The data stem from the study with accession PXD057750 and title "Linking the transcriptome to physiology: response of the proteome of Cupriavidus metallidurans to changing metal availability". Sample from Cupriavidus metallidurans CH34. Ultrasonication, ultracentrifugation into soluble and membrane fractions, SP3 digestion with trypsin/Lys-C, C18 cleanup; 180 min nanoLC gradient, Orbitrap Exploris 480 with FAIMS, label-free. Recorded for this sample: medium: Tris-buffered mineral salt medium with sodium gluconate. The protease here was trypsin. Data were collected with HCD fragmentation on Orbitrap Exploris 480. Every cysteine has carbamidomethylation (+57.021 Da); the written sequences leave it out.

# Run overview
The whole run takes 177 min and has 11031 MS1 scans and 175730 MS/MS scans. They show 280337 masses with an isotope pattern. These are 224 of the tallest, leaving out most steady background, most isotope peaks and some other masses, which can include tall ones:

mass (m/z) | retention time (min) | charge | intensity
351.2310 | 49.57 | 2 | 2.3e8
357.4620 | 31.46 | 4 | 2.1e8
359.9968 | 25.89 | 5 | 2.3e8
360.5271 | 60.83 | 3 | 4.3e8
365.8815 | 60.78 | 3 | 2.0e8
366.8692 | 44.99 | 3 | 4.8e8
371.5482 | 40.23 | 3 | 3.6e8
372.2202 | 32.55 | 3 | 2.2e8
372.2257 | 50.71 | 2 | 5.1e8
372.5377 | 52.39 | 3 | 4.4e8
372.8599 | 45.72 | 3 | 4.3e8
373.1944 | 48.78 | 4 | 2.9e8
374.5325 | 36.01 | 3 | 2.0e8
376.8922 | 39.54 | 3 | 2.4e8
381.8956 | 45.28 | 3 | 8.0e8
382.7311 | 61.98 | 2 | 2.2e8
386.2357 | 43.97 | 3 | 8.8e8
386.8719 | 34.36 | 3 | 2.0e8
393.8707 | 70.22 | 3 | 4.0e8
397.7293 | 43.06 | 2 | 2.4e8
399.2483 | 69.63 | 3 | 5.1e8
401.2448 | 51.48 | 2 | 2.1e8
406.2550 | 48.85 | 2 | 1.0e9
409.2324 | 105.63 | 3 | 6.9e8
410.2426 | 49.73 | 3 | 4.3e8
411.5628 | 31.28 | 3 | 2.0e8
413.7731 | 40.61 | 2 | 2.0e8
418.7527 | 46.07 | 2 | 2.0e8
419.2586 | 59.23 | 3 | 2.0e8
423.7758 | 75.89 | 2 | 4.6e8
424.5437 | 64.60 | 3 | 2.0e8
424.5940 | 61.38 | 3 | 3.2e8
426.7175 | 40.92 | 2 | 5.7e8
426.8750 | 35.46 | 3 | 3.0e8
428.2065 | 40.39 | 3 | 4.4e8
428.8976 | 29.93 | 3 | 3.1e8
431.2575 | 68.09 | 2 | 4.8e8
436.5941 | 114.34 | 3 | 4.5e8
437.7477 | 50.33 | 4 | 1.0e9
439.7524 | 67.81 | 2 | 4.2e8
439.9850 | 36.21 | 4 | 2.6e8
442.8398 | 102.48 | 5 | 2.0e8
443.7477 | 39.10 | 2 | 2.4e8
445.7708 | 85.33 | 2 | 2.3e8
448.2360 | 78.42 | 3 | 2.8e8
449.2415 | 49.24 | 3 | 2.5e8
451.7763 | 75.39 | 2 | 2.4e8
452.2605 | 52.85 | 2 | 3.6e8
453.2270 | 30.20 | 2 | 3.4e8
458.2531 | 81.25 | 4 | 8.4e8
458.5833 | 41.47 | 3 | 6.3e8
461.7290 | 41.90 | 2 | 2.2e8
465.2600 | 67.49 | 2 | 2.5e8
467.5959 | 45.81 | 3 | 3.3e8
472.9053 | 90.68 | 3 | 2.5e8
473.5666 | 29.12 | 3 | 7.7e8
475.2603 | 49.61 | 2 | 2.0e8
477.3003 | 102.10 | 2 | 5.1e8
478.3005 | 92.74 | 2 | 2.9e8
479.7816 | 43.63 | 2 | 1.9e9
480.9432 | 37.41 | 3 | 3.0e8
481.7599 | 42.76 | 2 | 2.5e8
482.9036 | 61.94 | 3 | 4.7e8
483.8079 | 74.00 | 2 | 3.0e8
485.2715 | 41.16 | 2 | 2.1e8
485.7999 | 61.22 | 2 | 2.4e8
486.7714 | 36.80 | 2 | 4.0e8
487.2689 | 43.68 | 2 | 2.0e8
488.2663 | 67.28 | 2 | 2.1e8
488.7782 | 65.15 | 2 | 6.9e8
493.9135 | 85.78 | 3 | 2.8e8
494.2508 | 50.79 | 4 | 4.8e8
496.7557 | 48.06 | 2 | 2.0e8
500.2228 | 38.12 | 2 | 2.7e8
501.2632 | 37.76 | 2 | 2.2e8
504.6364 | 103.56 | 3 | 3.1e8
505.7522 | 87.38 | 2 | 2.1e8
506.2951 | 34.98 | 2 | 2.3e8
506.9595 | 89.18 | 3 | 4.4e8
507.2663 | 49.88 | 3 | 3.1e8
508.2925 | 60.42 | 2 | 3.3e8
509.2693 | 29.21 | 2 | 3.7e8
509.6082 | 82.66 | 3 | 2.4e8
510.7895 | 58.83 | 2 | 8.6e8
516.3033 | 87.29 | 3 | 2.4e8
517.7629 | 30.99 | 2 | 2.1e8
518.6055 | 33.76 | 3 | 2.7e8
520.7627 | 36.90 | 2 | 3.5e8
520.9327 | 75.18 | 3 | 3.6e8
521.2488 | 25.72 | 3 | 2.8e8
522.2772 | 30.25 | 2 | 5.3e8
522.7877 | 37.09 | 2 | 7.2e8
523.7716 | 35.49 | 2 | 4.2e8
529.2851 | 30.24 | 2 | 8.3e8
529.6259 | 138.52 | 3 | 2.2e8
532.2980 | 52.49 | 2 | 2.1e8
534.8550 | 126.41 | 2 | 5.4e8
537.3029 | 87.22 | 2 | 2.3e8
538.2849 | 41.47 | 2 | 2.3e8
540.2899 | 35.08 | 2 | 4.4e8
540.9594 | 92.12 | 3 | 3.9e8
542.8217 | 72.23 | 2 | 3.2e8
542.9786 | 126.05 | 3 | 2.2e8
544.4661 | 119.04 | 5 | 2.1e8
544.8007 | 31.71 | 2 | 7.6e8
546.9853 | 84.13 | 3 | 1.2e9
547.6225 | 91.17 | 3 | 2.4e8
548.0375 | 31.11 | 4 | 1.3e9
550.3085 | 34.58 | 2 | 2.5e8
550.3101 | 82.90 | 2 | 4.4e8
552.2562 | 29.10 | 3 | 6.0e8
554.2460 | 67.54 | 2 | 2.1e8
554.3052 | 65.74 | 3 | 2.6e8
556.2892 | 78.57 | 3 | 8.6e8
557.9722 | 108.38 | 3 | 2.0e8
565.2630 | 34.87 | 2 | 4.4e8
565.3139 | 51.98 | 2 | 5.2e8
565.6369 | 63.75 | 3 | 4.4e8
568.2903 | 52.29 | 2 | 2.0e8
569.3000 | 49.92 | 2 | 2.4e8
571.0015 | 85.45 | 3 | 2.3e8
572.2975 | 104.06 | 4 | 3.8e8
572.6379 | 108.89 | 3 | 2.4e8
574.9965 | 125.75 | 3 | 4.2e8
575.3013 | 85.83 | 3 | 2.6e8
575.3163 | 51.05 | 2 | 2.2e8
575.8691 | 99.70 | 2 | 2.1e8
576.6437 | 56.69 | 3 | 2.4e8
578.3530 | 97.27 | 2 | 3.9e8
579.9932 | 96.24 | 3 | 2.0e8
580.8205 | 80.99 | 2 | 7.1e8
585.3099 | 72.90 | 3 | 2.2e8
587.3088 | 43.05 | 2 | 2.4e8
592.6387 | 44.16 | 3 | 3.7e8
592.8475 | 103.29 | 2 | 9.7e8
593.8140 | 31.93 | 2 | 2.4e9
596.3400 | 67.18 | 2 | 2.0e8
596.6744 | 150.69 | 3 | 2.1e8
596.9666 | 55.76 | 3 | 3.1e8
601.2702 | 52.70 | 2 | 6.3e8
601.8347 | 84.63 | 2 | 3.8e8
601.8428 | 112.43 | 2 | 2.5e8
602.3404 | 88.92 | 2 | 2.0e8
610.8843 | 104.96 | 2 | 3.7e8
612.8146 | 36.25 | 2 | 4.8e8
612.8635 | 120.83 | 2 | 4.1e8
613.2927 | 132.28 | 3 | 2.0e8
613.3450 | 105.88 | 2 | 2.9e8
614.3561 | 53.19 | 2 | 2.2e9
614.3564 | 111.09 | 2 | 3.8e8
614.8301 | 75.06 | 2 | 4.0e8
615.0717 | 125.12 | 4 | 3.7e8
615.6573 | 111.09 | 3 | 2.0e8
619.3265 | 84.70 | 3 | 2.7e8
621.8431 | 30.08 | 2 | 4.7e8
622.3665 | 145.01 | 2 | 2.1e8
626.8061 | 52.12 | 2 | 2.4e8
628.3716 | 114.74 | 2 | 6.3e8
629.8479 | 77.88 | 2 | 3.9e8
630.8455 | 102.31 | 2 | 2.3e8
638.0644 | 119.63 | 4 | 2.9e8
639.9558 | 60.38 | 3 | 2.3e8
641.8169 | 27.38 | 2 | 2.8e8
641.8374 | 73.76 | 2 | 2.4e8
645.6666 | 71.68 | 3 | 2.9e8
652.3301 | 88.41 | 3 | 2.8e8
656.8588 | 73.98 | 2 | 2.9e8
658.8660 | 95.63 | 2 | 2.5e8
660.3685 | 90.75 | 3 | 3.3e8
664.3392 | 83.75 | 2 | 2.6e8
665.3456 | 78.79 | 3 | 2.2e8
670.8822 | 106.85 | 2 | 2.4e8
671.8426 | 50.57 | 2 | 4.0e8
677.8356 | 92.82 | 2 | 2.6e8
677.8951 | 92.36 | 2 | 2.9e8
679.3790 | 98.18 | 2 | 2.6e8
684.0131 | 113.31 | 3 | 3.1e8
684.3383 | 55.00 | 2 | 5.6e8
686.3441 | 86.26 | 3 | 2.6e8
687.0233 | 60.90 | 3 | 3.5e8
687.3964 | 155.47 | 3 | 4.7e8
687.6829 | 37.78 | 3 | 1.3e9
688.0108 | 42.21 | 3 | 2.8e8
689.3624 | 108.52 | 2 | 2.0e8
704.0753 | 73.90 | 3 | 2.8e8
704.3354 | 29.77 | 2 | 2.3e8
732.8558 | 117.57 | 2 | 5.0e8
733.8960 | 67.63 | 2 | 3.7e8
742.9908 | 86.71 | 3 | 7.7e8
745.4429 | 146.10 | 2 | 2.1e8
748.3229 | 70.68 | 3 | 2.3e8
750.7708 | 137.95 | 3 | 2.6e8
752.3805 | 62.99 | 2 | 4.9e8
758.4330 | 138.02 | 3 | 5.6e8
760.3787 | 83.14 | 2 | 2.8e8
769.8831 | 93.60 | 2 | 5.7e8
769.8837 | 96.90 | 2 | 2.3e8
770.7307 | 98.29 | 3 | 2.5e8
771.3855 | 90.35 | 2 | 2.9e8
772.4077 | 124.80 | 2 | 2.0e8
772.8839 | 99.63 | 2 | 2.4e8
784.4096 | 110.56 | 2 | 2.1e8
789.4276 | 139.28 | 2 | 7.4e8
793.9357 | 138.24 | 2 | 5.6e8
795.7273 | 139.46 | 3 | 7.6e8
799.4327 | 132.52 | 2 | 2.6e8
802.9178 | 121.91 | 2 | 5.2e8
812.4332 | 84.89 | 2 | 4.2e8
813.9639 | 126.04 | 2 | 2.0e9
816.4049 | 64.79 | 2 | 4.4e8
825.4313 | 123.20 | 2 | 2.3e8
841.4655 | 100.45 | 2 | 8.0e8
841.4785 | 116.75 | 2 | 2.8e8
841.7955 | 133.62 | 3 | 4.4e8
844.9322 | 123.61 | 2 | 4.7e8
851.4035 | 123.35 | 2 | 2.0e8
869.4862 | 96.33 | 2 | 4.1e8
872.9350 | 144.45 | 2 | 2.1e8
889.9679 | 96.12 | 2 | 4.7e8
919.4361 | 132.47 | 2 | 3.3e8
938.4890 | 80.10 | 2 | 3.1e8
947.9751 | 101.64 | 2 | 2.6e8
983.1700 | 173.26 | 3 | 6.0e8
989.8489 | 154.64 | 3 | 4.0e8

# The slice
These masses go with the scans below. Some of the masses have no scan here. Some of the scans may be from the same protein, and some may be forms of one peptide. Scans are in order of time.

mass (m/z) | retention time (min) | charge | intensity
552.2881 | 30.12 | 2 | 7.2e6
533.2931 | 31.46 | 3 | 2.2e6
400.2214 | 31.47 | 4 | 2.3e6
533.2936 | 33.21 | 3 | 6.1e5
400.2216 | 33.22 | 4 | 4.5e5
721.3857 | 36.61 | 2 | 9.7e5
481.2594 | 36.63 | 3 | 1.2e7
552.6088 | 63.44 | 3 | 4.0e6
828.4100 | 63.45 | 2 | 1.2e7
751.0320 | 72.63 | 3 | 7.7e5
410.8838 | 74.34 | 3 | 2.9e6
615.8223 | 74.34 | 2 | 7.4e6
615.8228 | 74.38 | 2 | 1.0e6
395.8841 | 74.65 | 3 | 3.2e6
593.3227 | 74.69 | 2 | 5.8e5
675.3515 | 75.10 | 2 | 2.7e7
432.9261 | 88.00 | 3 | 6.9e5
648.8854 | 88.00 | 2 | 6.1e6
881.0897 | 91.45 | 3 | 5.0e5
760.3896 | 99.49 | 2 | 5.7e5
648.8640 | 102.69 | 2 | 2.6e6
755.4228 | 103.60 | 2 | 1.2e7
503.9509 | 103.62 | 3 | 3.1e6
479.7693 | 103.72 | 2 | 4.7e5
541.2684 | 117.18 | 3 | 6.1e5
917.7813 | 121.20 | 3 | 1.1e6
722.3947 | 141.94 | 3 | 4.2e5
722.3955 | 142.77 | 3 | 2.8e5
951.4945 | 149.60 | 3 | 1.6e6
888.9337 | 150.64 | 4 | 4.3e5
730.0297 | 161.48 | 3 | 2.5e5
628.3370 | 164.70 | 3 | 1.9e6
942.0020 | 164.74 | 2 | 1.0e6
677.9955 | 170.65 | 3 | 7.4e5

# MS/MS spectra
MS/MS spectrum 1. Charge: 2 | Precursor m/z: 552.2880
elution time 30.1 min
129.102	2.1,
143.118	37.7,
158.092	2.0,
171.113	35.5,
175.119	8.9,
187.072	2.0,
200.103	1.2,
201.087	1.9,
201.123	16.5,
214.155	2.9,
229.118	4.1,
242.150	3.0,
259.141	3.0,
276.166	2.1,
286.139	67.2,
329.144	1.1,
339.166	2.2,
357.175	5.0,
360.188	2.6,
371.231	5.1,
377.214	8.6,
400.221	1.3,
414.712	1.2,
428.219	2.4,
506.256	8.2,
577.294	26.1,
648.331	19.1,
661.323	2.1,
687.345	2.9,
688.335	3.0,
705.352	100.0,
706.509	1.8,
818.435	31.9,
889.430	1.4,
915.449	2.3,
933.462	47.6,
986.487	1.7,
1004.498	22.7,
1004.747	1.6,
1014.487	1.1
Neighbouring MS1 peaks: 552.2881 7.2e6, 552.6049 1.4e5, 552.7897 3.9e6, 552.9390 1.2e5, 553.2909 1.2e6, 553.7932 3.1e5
Ranking:
- VADLGAAETTR [0.99]
Source protein: Succinate-semialdehyde dehydrogenase I, NADP-dependent (gabD, Q1LDH2)
Fragment assignments:
143.118 → a2
158.092 → y1-NH3
171.113 → b2
175.119 → y1
187.072 → internal AD
200.103 → internal GAA
201.087 → internal AE
201.123 → internal DL-CO
229.118 → internal DL
242.150 → internal LGA
259.141 → y2-NH3
276.166 → y2
286.139 → b3
329.144 → internal GAAE
357.175 → internal ADLG
360.188 → y3-NH3
377.214 → y3
506.256 → y4
577.294 → y5
648.331 → y6
687.345 → y7-H2O
705.352 → y7
818.435 → y8
915.449 → y9-H2O
933.462 → y9
986.487 → y10-H2O
1004.498 → y10

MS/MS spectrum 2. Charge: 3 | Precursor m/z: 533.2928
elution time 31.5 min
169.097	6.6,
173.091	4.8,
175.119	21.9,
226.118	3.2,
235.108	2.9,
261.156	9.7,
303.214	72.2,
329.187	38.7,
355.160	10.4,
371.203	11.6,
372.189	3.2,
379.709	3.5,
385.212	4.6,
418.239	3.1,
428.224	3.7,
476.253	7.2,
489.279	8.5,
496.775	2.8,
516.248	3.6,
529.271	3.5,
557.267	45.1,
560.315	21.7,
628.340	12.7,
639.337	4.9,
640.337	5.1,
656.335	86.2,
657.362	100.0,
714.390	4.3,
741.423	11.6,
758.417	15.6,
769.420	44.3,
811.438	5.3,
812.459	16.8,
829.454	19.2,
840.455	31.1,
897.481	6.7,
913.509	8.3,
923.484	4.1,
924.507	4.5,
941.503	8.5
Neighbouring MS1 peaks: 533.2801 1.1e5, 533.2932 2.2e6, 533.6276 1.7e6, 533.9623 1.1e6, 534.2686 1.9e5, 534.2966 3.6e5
Ranking:
- RVDGEVLATPAADKR [0.99]
Source protein: Succinate-semialdehyde dehydrogenase I, NADP-dependent (gabD, Q1LDH2)
Fragment assignments:
169.097 → internal PA
173.091 → internal AT
175.119 → y1
303.214 → y2
329.187 → y6++
355.160 → internal PAAD
371.203 → b3
379.709 → y7++
385.212 → b7++
418.239 → y3
428.224 → b4
489.279 → y4
529.271 → a5
557.267 → b5
560.315 → y5
628.340 → a6
640.337 → y6-NH3
656.335 → b6
657.362 → y6
741.423 → a7
758.417 → y7
769.420 → b7
811.438 → y8-H2O
812.459 → a8
829.454 → y8
840.455 → b8
913.509 → a9
923.484 → b9-H2O
941.503 → b9

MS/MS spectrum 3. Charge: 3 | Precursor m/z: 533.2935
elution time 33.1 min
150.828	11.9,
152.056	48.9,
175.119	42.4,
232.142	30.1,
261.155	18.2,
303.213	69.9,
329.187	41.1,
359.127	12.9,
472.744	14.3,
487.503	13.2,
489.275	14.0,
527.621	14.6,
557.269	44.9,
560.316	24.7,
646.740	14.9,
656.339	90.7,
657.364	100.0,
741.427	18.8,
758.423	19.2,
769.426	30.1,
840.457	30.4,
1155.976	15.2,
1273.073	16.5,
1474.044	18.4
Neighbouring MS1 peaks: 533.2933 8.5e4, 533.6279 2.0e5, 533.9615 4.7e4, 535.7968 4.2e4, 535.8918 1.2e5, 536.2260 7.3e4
Same precursor as scan 2, but 2 min later. The peaks in common include that scan's b8, y1, y2, y4, y5, y6, y6++ and y7.
Ranking:
- RVDGEVLATPAADKR [0.99]
Source protein: Succinate-semialdehyde dehydrogenase I, NADP-dependent (gabD, Q1LDH2)
Fragment assignments:
175.119 → y1
303.213 → y2
329.187 → y6++
489.275 → y4
527.621 → prec-NH3+++
557.269 → b5
560.316 → y5
656.339 → b6
657.364 → y6
741.427 → a7
758.423 → y7
769.426 → b7
840.457 → b8

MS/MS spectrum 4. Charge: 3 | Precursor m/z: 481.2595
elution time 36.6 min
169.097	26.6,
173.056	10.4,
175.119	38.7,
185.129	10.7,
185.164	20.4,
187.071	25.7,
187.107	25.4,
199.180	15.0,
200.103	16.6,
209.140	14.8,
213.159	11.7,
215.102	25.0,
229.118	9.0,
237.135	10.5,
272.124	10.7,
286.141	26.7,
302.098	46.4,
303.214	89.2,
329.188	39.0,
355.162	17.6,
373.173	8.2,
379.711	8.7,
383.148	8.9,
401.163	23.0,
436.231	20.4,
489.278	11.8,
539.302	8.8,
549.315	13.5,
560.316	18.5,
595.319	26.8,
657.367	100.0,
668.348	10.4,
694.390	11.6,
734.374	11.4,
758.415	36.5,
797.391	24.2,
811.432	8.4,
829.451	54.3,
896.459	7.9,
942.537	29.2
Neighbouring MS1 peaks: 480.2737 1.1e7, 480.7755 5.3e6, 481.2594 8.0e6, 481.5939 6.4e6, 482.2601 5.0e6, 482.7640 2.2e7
Against scan 2, the neutral mass is about 156.10 Da lighter. Shared peaks include that scan's y2, y4, y5, y6, y6++, y7, y7++ and y8. Shifted by that mass: that scan's b3 to 215.102 (b2 here), b4 to 272.124 (b3 here), b5 to 401.163 (b4 here).
Ranking:
- VDGEVLATPAADKR [0.99]
Source protein: Succinate-semialdehyde dehydrogenase I, NADP-dependent (gabD, Q1LDH2)
Fragment assignments:
169.097 → internal PA
173.056 → internal DG
175.119 → y1
185.129 → internal LA
185.164 → internal VL-CO
187.071 → internal GE
187.107 → a2
213.159 → internal VL
215.102 → b2
229.118 → internal EV
272.124 → b3
286.141 → internal GEV
302.098 → internal DGE
303.214 → y2
329.188 → y6++
355.162 → internal PAAD
373.173 → a4
379.711 → y7++
401.163 → b4
489.278 → y4
560.316 → y5
657.367 → y6
758.415 → y7
829.451 → y8
942.537 → y9

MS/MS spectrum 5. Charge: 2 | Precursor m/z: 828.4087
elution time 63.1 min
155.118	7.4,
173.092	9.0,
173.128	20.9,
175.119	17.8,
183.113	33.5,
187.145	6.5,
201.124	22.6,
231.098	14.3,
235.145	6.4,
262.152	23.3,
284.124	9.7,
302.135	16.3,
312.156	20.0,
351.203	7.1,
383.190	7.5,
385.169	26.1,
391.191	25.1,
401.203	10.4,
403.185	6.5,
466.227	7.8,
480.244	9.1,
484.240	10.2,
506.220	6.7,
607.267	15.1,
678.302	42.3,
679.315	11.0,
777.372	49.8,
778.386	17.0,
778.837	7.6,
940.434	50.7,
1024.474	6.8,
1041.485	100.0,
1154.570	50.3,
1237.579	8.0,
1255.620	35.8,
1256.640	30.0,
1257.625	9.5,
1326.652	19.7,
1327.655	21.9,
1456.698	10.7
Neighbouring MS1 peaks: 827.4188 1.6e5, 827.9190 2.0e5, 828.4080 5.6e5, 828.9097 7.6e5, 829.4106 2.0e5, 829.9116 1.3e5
Ranking:
- VTEATLTYVATDESR [0.99]
Source protein: Thioesterase Protein (yciA, Q1LRF0)
Fragment assignments:
173.092 → internal AT
173.128 → a2
175.119 → y1
183.113 → b2-H2O
201.124 → b2
231.098 → internal TE
262.152 → y2
284.124 → internal TEA-H2O
302.135 → internal TEA
312.156 → b3-H2O
383.190 → b4-H2O
391.191 → y3
401.203 → b4
403.185 → internal TEAT
484.240 → b5-H2O
506.220 → y4
607.267 → y5
678.302 → y6
777.372 → y7
940.434 → y8
1041.485 → y9
1154.570 → y10
1255.620 → y11
1326.652 → y12
1327.655 → y12 isotope

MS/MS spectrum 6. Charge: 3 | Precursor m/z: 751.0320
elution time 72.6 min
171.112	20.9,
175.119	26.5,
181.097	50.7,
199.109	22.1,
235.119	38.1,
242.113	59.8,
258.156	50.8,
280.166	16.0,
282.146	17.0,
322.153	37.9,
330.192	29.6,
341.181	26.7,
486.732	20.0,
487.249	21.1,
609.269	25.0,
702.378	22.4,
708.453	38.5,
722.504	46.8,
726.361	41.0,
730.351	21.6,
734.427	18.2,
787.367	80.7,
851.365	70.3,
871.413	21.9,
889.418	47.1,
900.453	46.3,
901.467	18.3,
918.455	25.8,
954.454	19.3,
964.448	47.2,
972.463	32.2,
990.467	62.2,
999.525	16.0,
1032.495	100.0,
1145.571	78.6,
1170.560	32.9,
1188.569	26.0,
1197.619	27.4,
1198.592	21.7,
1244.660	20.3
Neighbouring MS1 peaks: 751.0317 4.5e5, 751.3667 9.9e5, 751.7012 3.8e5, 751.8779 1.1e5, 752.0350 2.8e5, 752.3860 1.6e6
Ranking:
- HPLGGTYYTPTVIGNATADM[Oxidation]R [0.99]
Source protein: Succinate-semialdehyde dehydrogenase I, NADP-dependent (gabD, Q1LDH2)
Fragment assignments:
175.119 → y1
235.119 → b2
258.156 → y2-CH4SO
282.146 → b6++
322.153 → y2
330.192 → b3-H2O
486.732 → b9-H2O++
609.269 → y5
726.361 → b7
730.351 → y7-CH4SO
787.367 → y8-CH4SO
851.365 → y8
871.413 → b8-H2O
889.418 → b8
900.453 → y9-CH4SO
964.448 → y9
972.463 → b9-H2O
990.467 → b9
999.525 → y10-CH4SO
1170.560 → b11-H2O
1188.569 → b11
1197.619 → y12-CH4SO

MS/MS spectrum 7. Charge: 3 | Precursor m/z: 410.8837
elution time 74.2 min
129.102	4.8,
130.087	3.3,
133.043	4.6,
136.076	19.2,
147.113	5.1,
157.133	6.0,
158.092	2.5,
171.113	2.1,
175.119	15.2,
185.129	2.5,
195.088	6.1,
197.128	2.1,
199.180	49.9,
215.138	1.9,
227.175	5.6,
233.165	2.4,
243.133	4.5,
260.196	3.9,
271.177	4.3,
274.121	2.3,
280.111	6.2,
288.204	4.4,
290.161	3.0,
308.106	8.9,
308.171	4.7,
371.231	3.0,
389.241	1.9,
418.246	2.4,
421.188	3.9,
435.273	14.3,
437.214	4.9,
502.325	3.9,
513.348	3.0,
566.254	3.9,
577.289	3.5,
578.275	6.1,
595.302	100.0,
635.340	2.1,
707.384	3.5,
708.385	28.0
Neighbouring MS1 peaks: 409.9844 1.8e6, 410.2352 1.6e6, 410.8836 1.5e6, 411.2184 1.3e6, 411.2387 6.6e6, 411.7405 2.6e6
Ranking:
- HGIEEYLEIK [0.99]
Source protein: Succinate-semialdehyde dehydrogenase I, NADP-dependent (gabD, Q1LDH2)
Fragment assignments:
129.102 → y1-H2O
130.087 → y1-NH3
136.076 → immonium Y
147.113 → y1
195.088 → b2
260.196 → y2
290.161 → b3-H2O
308.171 → b3
371.231 → y3-H2O
389.241 → y3
437.214 → b4
502.325 → y4
566.254 → b5

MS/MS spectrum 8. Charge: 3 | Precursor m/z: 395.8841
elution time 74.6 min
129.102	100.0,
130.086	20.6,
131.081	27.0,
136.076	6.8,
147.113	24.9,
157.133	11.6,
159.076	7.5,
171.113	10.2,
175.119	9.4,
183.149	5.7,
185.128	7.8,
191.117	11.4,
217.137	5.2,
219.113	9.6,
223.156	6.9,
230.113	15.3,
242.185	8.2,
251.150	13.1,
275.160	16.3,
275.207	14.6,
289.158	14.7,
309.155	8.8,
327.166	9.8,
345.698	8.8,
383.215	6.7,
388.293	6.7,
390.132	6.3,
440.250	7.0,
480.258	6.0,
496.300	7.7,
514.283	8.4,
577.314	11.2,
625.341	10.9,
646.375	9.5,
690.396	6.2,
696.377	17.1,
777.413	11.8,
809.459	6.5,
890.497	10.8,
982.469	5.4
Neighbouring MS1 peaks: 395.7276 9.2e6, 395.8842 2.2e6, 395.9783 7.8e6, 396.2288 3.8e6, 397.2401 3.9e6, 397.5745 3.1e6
Ranking:
- SAFALAELAHR [0.99]
Source protein: Succinate-semialdehyde dehydrogenase I, NADP-dependent (gabD, Q1LDH2)
Fragment assignments:
131.081 → a2
159.076 → b2
175.119 → y1
383.215 → y3
496.300 → y4
514.283 → y9++
625.341 → y5
696.377 → y6
809.459 → y7

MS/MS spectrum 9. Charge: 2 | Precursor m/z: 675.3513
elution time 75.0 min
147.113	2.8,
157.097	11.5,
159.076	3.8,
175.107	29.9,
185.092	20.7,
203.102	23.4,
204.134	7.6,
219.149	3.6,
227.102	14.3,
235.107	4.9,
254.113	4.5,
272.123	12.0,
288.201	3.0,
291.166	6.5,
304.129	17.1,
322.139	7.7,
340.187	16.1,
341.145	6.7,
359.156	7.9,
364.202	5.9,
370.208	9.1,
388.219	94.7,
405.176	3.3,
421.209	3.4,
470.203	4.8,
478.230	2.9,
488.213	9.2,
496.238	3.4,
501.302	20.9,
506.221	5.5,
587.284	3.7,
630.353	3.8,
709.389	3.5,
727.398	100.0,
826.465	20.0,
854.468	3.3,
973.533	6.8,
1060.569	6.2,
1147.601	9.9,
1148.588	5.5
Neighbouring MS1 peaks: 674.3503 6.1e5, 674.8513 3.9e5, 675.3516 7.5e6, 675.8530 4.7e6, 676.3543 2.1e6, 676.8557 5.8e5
Ranking:
- TTSSFVPELPSGK [0.99]
Source protein: Thioesterase Protein (yciA, Q1LRF0)
Fragment assignments:
147.113 → y1
175.107 → a2
185.092 → b2-H2O
203.102 → b2
204.134 → y2
227.102 → internal PE
235.107 → internal SF
272.123 → b3-H2O
291.166 → y3
304.129 → internal SSF-H2O
322.139 → internal SSF
340.187 → internal PEL
359.156 → b4-H2O
364.202 → y7++
370.208 → y4-H2O
388.219 → y4
421.209 → internal SSFV
501.302 → y5
506.221 → b5-H2O
709.389 → y7-H2O
727.398 → y7
826.465 → y8
973.533 → y9
1060.569 → y10
1147.601 → y11

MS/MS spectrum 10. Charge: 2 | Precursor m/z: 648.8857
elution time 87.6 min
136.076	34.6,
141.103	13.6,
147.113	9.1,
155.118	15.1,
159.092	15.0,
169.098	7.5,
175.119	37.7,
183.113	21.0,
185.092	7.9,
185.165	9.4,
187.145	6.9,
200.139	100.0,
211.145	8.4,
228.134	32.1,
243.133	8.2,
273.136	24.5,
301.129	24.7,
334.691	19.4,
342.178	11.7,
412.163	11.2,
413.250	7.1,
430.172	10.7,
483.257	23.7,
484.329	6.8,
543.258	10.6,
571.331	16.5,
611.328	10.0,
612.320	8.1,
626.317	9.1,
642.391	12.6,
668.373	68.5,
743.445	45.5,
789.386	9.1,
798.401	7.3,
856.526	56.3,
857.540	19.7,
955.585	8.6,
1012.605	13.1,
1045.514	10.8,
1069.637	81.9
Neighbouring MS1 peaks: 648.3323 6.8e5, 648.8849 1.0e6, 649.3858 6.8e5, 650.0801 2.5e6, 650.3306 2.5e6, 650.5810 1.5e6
Ranking:
- NIGGVLTASPIVR [0.99]
Source protein: Succinate-semialdehyde dehydrogenase I, NADP-dependent (gabD, Q1LDH2)
Fragment assignments:
175.119 → y1
185.092 → internal SP
200.139 → a2
211.145 → internal PI
228.134 → b2
342.178 → b4
484.329 → y4
642.391 → y6
743.445 → y7
856.526 → y8
955.585 → y9
1012.605 → y10
1069.637 → y11

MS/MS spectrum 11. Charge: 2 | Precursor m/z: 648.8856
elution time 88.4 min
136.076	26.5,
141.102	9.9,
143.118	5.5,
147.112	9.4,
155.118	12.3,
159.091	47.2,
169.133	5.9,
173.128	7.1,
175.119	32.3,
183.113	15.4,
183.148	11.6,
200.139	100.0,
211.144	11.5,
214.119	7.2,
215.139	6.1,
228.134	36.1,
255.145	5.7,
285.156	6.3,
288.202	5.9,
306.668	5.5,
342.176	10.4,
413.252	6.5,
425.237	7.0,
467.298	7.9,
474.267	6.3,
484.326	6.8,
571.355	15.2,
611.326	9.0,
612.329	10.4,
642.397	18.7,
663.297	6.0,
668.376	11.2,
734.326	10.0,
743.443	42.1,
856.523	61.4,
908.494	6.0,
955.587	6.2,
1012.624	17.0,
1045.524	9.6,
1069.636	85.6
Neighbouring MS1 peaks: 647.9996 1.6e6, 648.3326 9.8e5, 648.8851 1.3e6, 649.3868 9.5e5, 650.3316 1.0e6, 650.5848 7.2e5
Same precursor as scan 10. Recurring here: scan 10's y1, y4, y6, y7, y8, y9, y10 and y11.
Ranking:
- NIGGVLTASPIVR [0.99]
Source protein: Succinate-semialdehyde dehydrogenase I, NADP-dependent (gabD, Q1LDH2)
Fragment assignments:
175.119 → y1
183.148 → internal PI-CO
200.139 → a2
211.144 → internal PI
214.119 → internal GGV
215.139 → internal LT
228.134 → b2
285.156 → b3
342.176 → b4
467.298 → y4-NH3
484.326 → y4
571.355 → y5
642.397 → y6
743.443 → y7
856.523 → y8
955.587 → y9
1012.624 → y10
1069.636 → y11

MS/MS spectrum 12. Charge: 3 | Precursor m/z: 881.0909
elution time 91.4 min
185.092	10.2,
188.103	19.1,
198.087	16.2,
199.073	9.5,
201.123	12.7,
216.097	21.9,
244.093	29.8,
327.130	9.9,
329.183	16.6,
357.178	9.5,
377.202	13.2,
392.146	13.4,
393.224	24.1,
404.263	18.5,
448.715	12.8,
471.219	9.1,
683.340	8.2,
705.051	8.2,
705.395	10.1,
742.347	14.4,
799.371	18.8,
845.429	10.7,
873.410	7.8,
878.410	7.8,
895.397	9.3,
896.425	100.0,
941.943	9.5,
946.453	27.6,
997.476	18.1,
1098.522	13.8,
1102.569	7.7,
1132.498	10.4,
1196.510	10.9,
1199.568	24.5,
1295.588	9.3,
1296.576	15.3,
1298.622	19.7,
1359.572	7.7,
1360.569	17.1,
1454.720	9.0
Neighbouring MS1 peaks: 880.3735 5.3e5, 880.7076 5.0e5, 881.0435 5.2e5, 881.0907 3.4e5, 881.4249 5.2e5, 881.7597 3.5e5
Ranking: unknown

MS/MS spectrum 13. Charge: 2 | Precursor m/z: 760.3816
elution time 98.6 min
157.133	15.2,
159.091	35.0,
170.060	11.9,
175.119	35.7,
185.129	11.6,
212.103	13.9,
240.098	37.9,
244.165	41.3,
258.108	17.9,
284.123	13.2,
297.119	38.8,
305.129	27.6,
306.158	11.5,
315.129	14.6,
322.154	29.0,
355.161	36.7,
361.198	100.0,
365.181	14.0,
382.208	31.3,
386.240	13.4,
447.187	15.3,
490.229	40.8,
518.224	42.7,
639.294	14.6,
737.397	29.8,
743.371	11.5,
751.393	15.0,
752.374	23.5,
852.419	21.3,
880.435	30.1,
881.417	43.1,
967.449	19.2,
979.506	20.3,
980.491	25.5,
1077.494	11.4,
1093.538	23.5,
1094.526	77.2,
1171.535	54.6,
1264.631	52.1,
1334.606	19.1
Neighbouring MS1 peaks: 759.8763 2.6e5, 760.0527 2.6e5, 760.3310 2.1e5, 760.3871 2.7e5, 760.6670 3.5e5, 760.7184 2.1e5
Ranking: no peptide assigned
A peptide near this m/z would explain some peaks: WYGFDDGLYTGAR (2+, m/z 760.85): y1 175.119, y7 737.397, y8 852.419, y9 967.449, y11 1171.535, y12 1334.606

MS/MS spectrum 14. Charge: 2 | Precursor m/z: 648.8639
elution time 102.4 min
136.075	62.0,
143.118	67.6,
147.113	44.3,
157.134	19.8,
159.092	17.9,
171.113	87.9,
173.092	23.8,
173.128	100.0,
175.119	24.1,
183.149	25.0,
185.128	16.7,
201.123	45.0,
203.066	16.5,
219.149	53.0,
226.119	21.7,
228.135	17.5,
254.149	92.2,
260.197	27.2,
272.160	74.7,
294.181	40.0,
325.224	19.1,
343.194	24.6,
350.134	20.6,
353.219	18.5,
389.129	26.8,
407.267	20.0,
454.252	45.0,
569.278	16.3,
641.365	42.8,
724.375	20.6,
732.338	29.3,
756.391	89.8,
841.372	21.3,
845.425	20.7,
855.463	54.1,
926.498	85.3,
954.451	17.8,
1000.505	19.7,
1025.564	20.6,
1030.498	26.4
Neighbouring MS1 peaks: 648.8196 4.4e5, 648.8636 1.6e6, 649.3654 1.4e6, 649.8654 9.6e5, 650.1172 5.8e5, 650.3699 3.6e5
Ranking:
- VATVAVN[Deamidated]SFLFK [0.99]
Source protein: Thioesterase Protein (yciA, Q1LRF0)
Fragment assignments:
143.118 → a2
147.113 → y1
171.113 → b2
173.092 → internal AT
173.128 → internal TV-CO
201.123 → internal TV
203.066 → internal N[Deamidated]S
254.149 → b3-H2O
272.160 → b3
294.181 → y2
350.134 → internal N[Deamidated]SF
353.219 → b4-H2O
407.267 → y3
641.365 → y5
756.391 → y6
855.463 → y7
926.498 → y8
1025.564 → y9

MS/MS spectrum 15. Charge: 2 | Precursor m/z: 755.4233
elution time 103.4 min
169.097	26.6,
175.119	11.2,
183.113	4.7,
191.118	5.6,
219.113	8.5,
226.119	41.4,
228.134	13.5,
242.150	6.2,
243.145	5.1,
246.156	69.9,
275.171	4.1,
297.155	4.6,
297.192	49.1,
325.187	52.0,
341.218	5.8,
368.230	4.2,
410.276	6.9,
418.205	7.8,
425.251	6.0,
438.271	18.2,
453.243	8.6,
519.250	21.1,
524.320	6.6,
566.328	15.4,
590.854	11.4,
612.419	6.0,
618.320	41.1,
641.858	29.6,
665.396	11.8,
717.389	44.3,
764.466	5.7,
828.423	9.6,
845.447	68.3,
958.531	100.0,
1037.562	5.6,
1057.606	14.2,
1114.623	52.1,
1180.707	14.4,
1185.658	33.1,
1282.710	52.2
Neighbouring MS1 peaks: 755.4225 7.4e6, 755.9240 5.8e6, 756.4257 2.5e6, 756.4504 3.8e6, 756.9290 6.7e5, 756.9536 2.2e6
Ranking:
- AGVPAGVLQVVTGDAR [0.99]
Source protein: Succinate-semialdehyde dehydrogenase I, NADP-dependent (gabD, Q1LDH2)
Fragment assignments:
169.097 → internal PA
175.119 → y1
226.119 → internal PAG
228.134 → b3
242.150 → internal LQ
246.156 → y2
297.192 → a4
325.187 → b4
341.218 → internal VLQ
418.205 → y4
425.251 → a6
438.271 → internal PAGVL
453.243 → b6
519.250 → y5
566.328 → internal PAGVLQ
618.320 → y6
641.858 → y13++
665.396 → b8
717.389 → y7
828.423 → y8-NH3
845.447 → y8
958.531 → y9
1057.606 → y10
1114.623 → y11
1185.658 → y12
1282.710 → y13

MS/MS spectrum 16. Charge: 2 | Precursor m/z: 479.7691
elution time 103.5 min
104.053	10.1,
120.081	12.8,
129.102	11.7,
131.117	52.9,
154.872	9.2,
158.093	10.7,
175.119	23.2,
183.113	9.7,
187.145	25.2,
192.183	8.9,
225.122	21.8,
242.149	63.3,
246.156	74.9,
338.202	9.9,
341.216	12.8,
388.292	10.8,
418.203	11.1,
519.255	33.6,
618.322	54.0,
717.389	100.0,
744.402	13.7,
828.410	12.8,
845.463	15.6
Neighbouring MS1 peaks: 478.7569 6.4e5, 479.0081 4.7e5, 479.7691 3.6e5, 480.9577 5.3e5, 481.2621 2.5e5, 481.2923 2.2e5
Compared with scan 15, the neutral mass is about 551.31 Da lighter. The peaks in common include scan 15's y1, y2, y4, y5, y6 and y7.
Ranking:
- LQVVTGDAR [0.99]
Source protein: Succinate-semialdehyde dehydrogenase I, NADP-dependent (gabD, Q1LDH2)
Fragment assignments:
158.093 → y1-NH3
175.119 → y1
225.122 → b2-NH3
242.149 → b2
246.156 → y2
341.216 → b3
418.203 → y4
519.255 → y5
618.322 → y6
717.389 → y7
828.410 → y8-NH3

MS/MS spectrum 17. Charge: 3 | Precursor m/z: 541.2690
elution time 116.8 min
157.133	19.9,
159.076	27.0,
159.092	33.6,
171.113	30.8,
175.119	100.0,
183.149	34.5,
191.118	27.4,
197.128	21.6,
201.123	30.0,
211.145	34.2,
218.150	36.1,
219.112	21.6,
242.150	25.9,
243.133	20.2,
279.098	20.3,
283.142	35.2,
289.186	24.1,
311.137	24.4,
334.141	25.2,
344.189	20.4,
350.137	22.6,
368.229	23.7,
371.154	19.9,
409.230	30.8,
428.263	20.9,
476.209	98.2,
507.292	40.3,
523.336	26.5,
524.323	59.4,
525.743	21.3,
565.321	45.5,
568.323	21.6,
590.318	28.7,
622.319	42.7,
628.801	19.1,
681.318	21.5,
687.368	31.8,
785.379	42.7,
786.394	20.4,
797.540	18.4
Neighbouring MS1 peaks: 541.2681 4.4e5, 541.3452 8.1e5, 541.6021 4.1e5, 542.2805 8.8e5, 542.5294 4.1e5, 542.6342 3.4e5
Ranking:
- FYIQDGIYDAFAAK [0.90]
Source protein: Succinate-semialdehyde dehydrogenase I, NADP-dependent (gabD, Q1LDH2)
Fragment assignments:
201.123 → y2-NH3
218.150 → y2
283.142 → a2
289.186 → y3
311.137 → b2
334.141 → internal DAF
507.292 → y5
622.319 → y6
785.379 → y7

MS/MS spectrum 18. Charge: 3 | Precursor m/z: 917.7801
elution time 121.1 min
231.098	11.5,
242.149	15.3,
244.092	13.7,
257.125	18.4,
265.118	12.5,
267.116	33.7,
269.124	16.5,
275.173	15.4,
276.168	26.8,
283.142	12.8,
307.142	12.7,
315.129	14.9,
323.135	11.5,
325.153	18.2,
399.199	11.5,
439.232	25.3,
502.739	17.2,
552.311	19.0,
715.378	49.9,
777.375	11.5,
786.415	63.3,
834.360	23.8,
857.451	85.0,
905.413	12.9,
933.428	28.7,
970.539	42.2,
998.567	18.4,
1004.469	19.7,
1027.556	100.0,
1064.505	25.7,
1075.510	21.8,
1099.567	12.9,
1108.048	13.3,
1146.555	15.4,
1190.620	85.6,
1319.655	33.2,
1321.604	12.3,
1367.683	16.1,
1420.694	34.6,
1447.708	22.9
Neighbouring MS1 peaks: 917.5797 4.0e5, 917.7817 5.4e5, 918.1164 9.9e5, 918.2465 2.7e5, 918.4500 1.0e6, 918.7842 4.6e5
Ranking:
- FKQDDEAVAAANATEYGLAAYLYTR [0.99]
Source protein: Succinate-semialdehyde dehydrogenase I, NADP-dependent (gabD, Q1LDH2)
Fragment assignments:
231.098 → internal TE
242.149 → internal AVA
244.092 → internal QD
257.125 → internal AAN
265.118 → internal YT
276.168 → b2
439.232 → y3
502.739 → b9++
552.311 → y4
715.378 → y5
786.415 → y6
834.360 → b7
857.451 → y7
933.428 → b8
970.539 → y8
1004.469 → b9
1027.556 → y9
1075.510 → b10
1108.048 → y21-H2O++
1146.555 → b11
1190.620 → y10
1319.655 → y11
1420.694 → y12

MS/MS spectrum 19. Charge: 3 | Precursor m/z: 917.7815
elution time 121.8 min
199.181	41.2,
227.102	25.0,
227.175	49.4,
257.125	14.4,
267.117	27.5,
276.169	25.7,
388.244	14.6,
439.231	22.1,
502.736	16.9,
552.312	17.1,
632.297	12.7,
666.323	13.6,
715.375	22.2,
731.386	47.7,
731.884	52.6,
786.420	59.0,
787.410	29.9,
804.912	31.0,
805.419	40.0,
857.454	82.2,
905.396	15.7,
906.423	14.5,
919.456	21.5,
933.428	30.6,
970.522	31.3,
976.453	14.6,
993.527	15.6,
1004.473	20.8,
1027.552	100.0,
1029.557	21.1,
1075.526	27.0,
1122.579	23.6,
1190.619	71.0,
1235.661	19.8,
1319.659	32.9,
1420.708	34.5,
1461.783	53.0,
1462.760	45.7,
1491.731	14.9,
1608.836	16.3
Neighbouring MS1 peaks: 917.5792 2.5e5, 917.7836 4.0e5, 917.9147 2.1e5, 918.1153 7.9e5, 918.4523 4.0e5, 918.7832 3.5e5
Same precursor as scan 18. The peaks in common include scan 18's y5, y6, y7, y8, y9, y10, y11 and y12.
Ranking:
- FKQDDEAVAAANATEYGLAAYLYTR [0.99]
Source protein: Succinate-semialdehyde dehydrogenase I, NADP-dependent (gabD, Q1LDH2)
Fragment assignments:
257.125 → internal AAN
276.169 → b2
439.231 → y3
502.736 → b9++
552.312 → y4
715.375 → y5
786.420 → y6
857.454 → y7
933.428 → b8
970.522 → y8
1004.473 → b9
1027.552 → y9
1190.619 → y10
1319.659 → y11
1420.708 → y12
1491.731 → y13

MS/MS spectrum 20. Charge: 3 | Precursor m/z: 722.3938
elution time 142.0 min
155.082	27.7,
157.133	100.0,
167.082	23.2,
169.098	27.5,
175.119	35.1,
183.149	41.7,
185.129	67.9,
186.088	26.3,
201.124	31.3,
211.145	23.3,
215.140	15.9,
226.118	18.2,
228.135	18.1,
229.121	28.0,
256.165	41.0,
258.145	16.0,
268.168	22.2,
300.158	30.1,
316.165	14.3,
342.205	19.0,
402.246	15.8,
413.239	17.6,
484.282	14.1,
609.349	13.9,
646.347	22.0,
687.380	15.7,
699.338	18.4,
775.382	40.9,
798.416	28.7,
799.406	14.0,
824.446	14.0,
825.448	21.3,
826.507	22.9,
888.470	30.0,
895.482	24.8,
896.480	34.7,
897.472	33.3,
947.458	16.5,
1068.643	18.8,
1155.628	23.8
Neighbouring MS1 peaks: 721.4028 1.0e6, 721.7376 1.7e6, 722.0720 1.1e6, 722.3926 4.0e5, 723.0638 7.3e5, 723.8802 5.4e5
Ranking:
- VGN[Deamidated]GLEAGVVIGPLIEDAAIEK [0.80]
- another sequence or form [0.20]
Source protein: Succinate-semialdehyde dehydrogenase I, NADP-dependent (gabD, Q1LDH2), if the peptide is right
Fragment assignments:
258.145 → y2-H2O
646.347 → y6
699.338 → b8
775.382 → y7
888.470 → y8
897.472 → b10
1155.628 → y11

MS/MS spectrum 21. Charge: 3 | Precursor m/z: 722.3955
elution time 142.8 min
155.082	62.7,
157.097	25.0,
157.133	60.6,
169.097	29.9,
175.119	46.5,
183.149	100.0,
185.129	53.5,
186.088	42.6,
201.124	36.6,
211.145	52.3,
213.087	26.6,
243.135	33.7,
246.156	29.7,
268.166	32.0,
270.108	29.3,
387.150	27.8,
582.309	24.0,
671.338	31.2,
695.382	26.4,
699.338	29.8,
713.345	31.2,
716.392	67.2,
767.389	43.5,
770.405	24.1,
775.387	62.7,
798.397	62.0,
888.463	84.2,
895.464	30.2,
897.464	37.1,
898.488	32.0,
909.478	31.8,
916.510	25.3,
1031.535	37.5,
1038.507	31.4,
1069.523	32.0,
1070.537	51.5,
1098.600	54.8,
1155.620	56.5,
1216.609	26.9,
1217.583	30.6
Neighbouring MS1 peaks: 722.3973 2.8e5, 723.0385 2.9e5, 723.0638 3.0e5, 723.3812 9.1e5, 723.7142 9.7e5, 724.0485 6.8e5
Ranking:
- VGN[Deamidated]GLEAGVVIGPLIEDAAIEK [0.85]
- another sequence or form [0.15]
Source protein: Succinate-semialdehyde dehydrogenase I, NADP-dependent (gabD, Q1LDH2)
Fragment assignments:
157.097 → b2
268.166 → internal IGP
387.150 → internal EDAA
716.392 → prec-H2O+++
770.405 → a9
775.387 → y7
798.397 → b9
888.463 → y8
897.464 → b10
1098.600 → y10
1155.620 → y11

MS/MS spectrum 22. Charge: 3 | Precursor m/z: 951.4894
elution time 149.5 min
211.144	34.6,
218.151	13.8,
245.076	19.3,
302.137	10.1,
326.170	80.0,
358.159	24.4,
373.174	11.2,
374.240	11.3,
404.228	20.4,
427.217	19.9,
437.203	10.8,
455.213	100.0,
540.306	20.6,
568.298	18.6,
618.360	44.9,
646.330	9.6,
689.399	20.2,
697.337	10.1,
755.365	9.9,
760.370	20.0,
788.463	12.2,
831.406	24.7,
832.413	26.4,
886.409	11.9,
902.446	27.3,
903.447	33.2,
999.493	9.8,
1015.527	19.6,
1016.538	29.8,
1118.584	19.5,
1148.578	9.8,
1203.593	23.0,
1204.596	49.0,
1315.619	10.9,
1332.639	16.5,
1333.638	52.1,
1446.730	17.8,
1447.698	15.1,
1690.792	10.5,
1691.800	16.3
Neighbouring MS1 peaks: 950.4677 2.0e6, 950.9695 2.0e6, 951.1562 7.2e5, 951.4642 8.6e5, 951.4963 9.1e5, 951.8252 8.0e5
Ranking:
- TAEALEYGMVGLNTGLISNEVAPFGGIK at M+1 [0.90]
Source protein: Succinate-semialdehyde dehydrogenase I, NADP-dependent (gabD, Q1LDH2)
Fragment assignments:
302.137 → b3
373.174 → b4
374.240 → y4
618.360 → y6
689.399 → y7
788.463 → y8
1118.584 → y11

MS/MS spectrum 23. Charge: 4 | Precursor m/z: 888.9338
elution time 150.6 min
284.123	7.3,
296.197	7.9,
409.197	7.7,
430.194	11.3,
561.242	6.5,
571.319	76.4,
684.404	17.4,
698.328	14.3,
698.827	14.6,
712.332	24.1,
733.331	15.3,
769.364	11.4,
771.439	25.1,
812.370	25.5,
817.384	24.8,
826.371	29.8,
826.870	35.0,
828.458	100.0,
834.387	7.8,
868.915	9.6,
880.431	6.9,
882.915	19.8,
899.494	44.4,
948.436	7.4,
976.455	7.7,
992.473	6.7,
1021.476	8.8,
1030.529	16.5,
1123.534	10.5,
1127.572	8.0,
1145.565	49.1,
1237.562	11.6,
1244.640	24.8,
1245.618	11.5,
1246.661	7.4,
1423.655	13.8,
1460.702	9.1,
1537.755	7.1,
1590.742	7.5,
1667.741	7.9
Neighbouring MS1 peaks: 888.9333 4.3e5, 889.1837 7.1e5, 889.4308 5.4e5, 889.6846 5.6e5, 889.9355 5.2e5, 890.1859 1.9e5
Ranking:
- VVPMPADANVHGDVFGGWIMSQVDMAGSIPAVER [0.90]
Source protein: Thioesterase Protein (yciA, Q1LRF0)
Fragment assignments:
284.123 → internal PAD
296.197 → b3
430.194 → internal SQVD
571.319 → y5
684.404 → y6
771.439 → y7
828.458 → y8
899.494 → y9
1030.529 → y10
1145.565 → y11
1244.640 → y12

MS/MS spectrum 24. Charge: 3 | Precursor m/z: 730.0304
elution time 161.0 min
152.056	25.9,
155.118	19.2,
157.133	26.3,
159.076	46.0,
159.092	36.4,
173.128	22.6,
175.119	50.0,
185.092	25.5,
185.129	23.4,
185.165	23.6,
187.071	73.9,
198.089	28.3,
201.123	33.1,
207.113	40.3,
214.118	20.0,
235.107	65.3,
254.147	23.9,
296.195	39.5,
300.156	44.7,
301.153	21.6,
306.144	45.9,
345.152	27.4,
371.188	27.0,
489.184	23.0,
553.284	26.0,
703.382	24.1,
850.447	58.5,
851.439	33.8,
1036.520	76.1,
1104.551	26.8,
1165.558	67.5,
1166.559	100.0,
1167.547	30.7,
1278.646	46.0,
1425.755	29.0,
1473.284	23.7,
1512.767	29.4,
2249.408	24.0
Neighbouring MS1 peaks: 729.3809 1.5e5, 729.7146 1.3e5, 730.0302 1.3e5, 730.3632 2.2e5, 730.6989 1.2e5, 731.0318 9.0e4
Ranking:
- GEIAYAASFIEWFAEEAKR [0.99]
Source protein: Succinate-semialdehyde dehydrogenase I, NADP-dependent (gabD, Q1LDH2)
Fragment assignments:
157.133 → internal IA-CO
159.076 → a2
159.092 → immonium W
175.119 → y1
185.129 → internal IA
187.071 → b2
207.113 → internal AY-CO
235.107 → internal AY
300.156 → b3
306.144 → internal AYA
371.188 → b4
703.382 → y6
850.447 → y7
1036.520 → y8
1165.558 → y9
1278.646 → y10
1512.767 → y12

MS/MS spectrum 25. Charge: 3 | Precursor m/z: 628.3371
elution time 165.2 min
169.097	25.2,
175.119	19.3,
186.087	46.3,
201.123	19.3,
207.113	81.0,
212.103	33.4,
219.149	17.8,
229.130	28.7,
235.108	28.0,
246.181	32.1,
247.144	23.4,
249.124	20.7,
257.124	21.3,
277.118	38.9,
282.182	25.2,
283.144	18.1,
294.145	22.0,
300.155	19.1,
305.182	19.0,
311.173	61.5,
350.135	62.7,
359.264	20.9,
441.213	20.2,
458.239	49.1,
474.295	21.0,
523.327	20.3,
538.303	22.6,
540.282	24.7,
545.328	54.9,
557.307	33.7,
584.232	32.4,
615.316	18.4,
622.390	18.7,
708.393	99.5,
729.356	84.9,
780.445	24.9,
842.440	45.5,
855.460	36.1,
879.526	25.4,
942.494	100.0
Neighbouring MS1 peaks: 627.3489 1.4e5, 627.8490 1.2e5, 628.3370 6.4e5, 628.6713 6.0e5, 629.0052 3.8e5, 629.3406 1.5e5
Ranking:
- NPVFVGDLVSFYADIVK [0.99]
Source protein: Thioesterase Protein (yciA, Q1LRF0)
Fragment assignments:
207.113 → internal SF-CO
212.103 → b2
219.149 → internal VF-CO
235.108 → internal SF
246.181 → y2
247.144 → internal VF
294.145 → b3-NH3
300.155 → internal ADI
311.173 → b3
350.135 → internal YAD
359.264 → y3
441.213 → b4-NH3
458.239 → b4
474.295 → y4
540.282 → b5-NH3
545.328 → y5
557.307 → b5
615.316 → internal PVFVGD
708.393 → y6
729.356 → b7
842.440 → b8
855.460 → y7
942.494 → y8

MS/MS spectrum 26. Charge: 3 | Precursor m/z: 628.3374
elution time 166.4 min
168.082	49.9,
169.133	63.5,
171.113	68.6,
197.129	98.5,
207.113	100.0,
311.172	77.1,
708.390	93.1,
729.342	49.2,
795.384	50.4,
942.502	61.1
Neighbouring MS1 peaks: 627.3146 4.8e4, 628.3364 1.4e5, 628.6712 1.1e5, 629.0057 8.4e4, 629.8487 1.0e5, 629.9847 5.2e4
The same precursor as scan 25. Recurring here: that scan's b3, y6 and y8.
Ranking:
- NPVFVGDLVSFYADIVK [0.60]
- another sequence or form [0.40]
Source protein: Thioesterase Protein (yciA, Q1LRF0), if the peptide is right
Fragment assignments:
311.172 → b3
708.390 → y6
942.502 → y8

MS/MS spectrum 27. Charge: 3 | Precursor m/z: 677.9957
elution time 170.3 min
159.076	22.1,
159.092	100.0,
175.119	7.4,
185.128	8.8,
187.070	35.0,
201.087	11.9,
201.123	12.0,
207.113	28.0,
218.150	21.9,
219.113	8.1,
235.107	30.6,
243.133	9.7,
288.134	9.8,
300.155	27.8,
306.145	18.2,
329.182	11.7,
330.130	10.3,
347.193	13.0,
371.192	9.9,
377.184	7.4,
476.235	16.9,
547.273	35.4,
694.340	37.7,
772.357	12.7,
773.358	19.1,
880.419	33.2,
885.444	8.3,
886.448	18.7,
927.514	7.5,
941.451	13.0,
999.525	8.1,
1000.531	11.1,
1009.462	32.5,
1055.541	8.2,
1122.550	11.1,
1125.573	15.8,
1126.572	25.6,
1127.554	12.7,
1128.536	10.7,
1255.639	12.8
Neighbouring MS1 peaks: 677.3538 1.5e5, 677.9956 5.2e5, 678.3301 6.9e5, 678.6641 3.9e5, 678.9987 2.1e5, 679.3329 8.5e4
Relative to scan 24, the neutral mass is about 156.10 Da lighter. Shared peaks include that scan's b2, b3 and b4. Moved by the same mass: that scan's y6 to 547.273 (y5 here), y7 to 694.340 (y6 here), y8 to 880.419 (y7 here), y9 to 1009.462 (y8 here), y10 to 1122.550 (y9 here).
Ranking:
- GEIAYAASFIEWFAEEAK [0.99]
Source protein: Succinate-semialdehyde dehydrogenase I, NADP-dependent (gabD, Q1LDH2)
Fragment assignments:
159.076 → a2
159.092 → immonium W
185.128 → internal IA
187.070 → b2
201.087 → internal AE
201.123 → y2-NH3
207.113 → internal AY-CO
218.150 → y2
219.113 → internal FA
235.107 → internal AY
243.133 → internal EI
300.155 → b3
306.145 → internal AYA
329.182 → y3-H2O
330.130 → internal AEE
347.193 → y3
371.192 → b4
377.184 → internal AYAA
476.235 → y4
547.273 → y5
694.340 → y6
880.419 → y7
1009.462 → y8
1122.550 → y9

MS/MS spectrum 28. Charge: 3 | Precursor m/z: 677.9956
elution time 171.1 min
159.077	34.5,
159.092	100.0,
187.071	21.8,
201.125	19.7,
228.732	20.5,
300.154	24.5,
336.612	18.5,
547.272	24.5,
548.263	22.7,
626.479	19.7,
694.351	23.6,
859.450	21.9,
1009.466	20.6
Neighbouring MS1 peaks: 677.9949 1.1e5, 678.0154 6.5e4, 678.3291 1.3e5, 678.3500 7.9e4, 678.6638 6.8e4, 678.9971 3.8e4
Same precursor as scan 27. The peaks in common include scan 27's b2, b3, y5, y6 and y8.
Ranking:
- GEIAYAASFIEWFAEEAK [0.90]
Source protein: Succinate-semialdehyde dehydrogenase I, NADP-dependent (gabD, Q1LDH2)
Fragment assignments:
159.077 → a2
159.092 → immonium W
187.071 → b2
201.125 → y2-NH3
300.154 → b3
547.272 → y5
694.351 → y6
1009.466 → y8

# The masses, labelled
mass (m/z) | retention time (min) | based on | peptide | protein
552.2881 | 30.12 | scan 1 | VADLGAAETTR | gabD
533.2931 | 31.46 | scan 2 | RVDGEVLATPAADKR | gabD
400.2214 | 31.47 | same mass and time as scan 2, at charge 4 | RVDGEVLATPAADKR | gabD
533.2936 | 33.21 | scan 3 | RVDGEVLATPAADKR | gabD
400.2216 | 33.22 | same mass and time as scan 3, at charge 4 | RVDGEVLATPAADKR | gabD
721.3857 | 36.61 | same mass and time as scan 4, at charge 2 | VDGEVLATPAADKR | gabD
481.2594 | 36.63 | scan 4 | VDGEVLATPAADKR | gabD
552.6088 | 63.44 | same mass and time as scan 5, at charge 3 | VTEATLTYVATDESR | yciA
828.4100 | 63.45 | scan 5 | VTEATLTYVATDESR | yciA
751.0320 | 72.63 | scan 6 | HPLGGTYYTPTVIGNATADM[Oxidation]R | gabD
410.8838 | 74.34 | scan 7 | HGIEEYLEIK | gabD
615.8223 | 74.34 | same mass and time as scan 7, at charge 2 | HGIEEYLEIK | gabD
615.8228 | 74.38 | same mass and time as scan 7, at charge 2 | HGIEEYLEIK | gabD
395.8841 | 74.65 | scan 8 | SAFALAELAHR | gabD
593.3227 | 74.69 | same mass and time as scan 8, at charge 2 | SAFALAELAHR | gabD
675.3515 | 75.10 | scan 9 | TTSSFVPELPSGK | yciA
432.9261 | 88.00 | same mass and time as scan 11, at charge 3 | NIGGVLTASPIVR | gabD
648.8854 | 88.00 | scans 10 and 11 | NIGGVLTASPIVR | gabD
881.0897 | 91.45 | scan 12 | no label | -
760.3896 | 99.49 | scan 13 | no label | -
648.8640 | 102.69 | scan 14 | VATVAVN[Deamidated]SFLFK | yciA
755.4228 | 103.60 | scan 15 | AGVPAGVLQVVTGDAR | gabD
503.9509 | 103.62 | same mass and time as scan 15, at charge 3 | AGVPAGVLQVVTGDAR | gabD
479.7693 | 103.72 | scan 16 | LQVVTGDAR | gabD
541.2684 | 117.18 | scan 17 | FYIQDGIYDAFAAK | gabD
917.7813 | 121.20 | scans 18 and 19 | FKQDDEAVAAANATEYGLAAYLYTR | gabD
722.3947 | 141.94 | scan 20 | VGN[Deamidated]GLEAGVVIGPLIEDAAIEK (uncertain) | gabD, if the peptide is right
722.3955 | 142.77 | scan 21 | VGN[Deamidated]GLEAGVVIGPLIEDAAIEK | gabD
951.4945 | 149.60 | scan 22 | TAEALEYGMVGLNTGLISNEVAPFGGIK at M+1 | gabD
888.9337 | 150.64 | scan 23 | VVPMPADANVHGDVFGGWIMSQVDMAGSIPAVER | yciA
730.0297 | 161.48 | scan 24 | GEIAYAASFIEWFAEEAKR | gabD
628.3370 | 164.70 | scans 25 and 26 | NPVFVGDLVSFYADIVK | yciA
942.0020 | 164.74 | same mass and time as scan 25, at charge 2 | NPVFVGDLVSFYADIVK | yciA
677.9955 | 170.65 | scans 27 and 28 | GEIAYAASFIEWFAEEAK | gabD

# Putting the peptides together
- Scans 1, 2, 3, 4, 6, 7, 8, 10, 11, 15, 16, 17, 18, 19, 21, 22, 24, 27 and 28: 15 peptides of Succinate-semialdehyde dehydrogenase I, NADP-dependent (gabD, Q1LDH2). These scans cover residues 42-52, 107-139, 188-227, 295-308, 318-339, 361-381, 397-421, 429-456 and 467-476 of its 482 residues. Scan 20 may belong here too.
- Scans 5, 9, 14, 23 and 25: 5 peptides of Thioesterase Protein (yciA, Q1LRF0). These scans cover residues 25-37, 43-76, 81-109 and 135-149 of its 157 residues. Scan 26 may belong here too.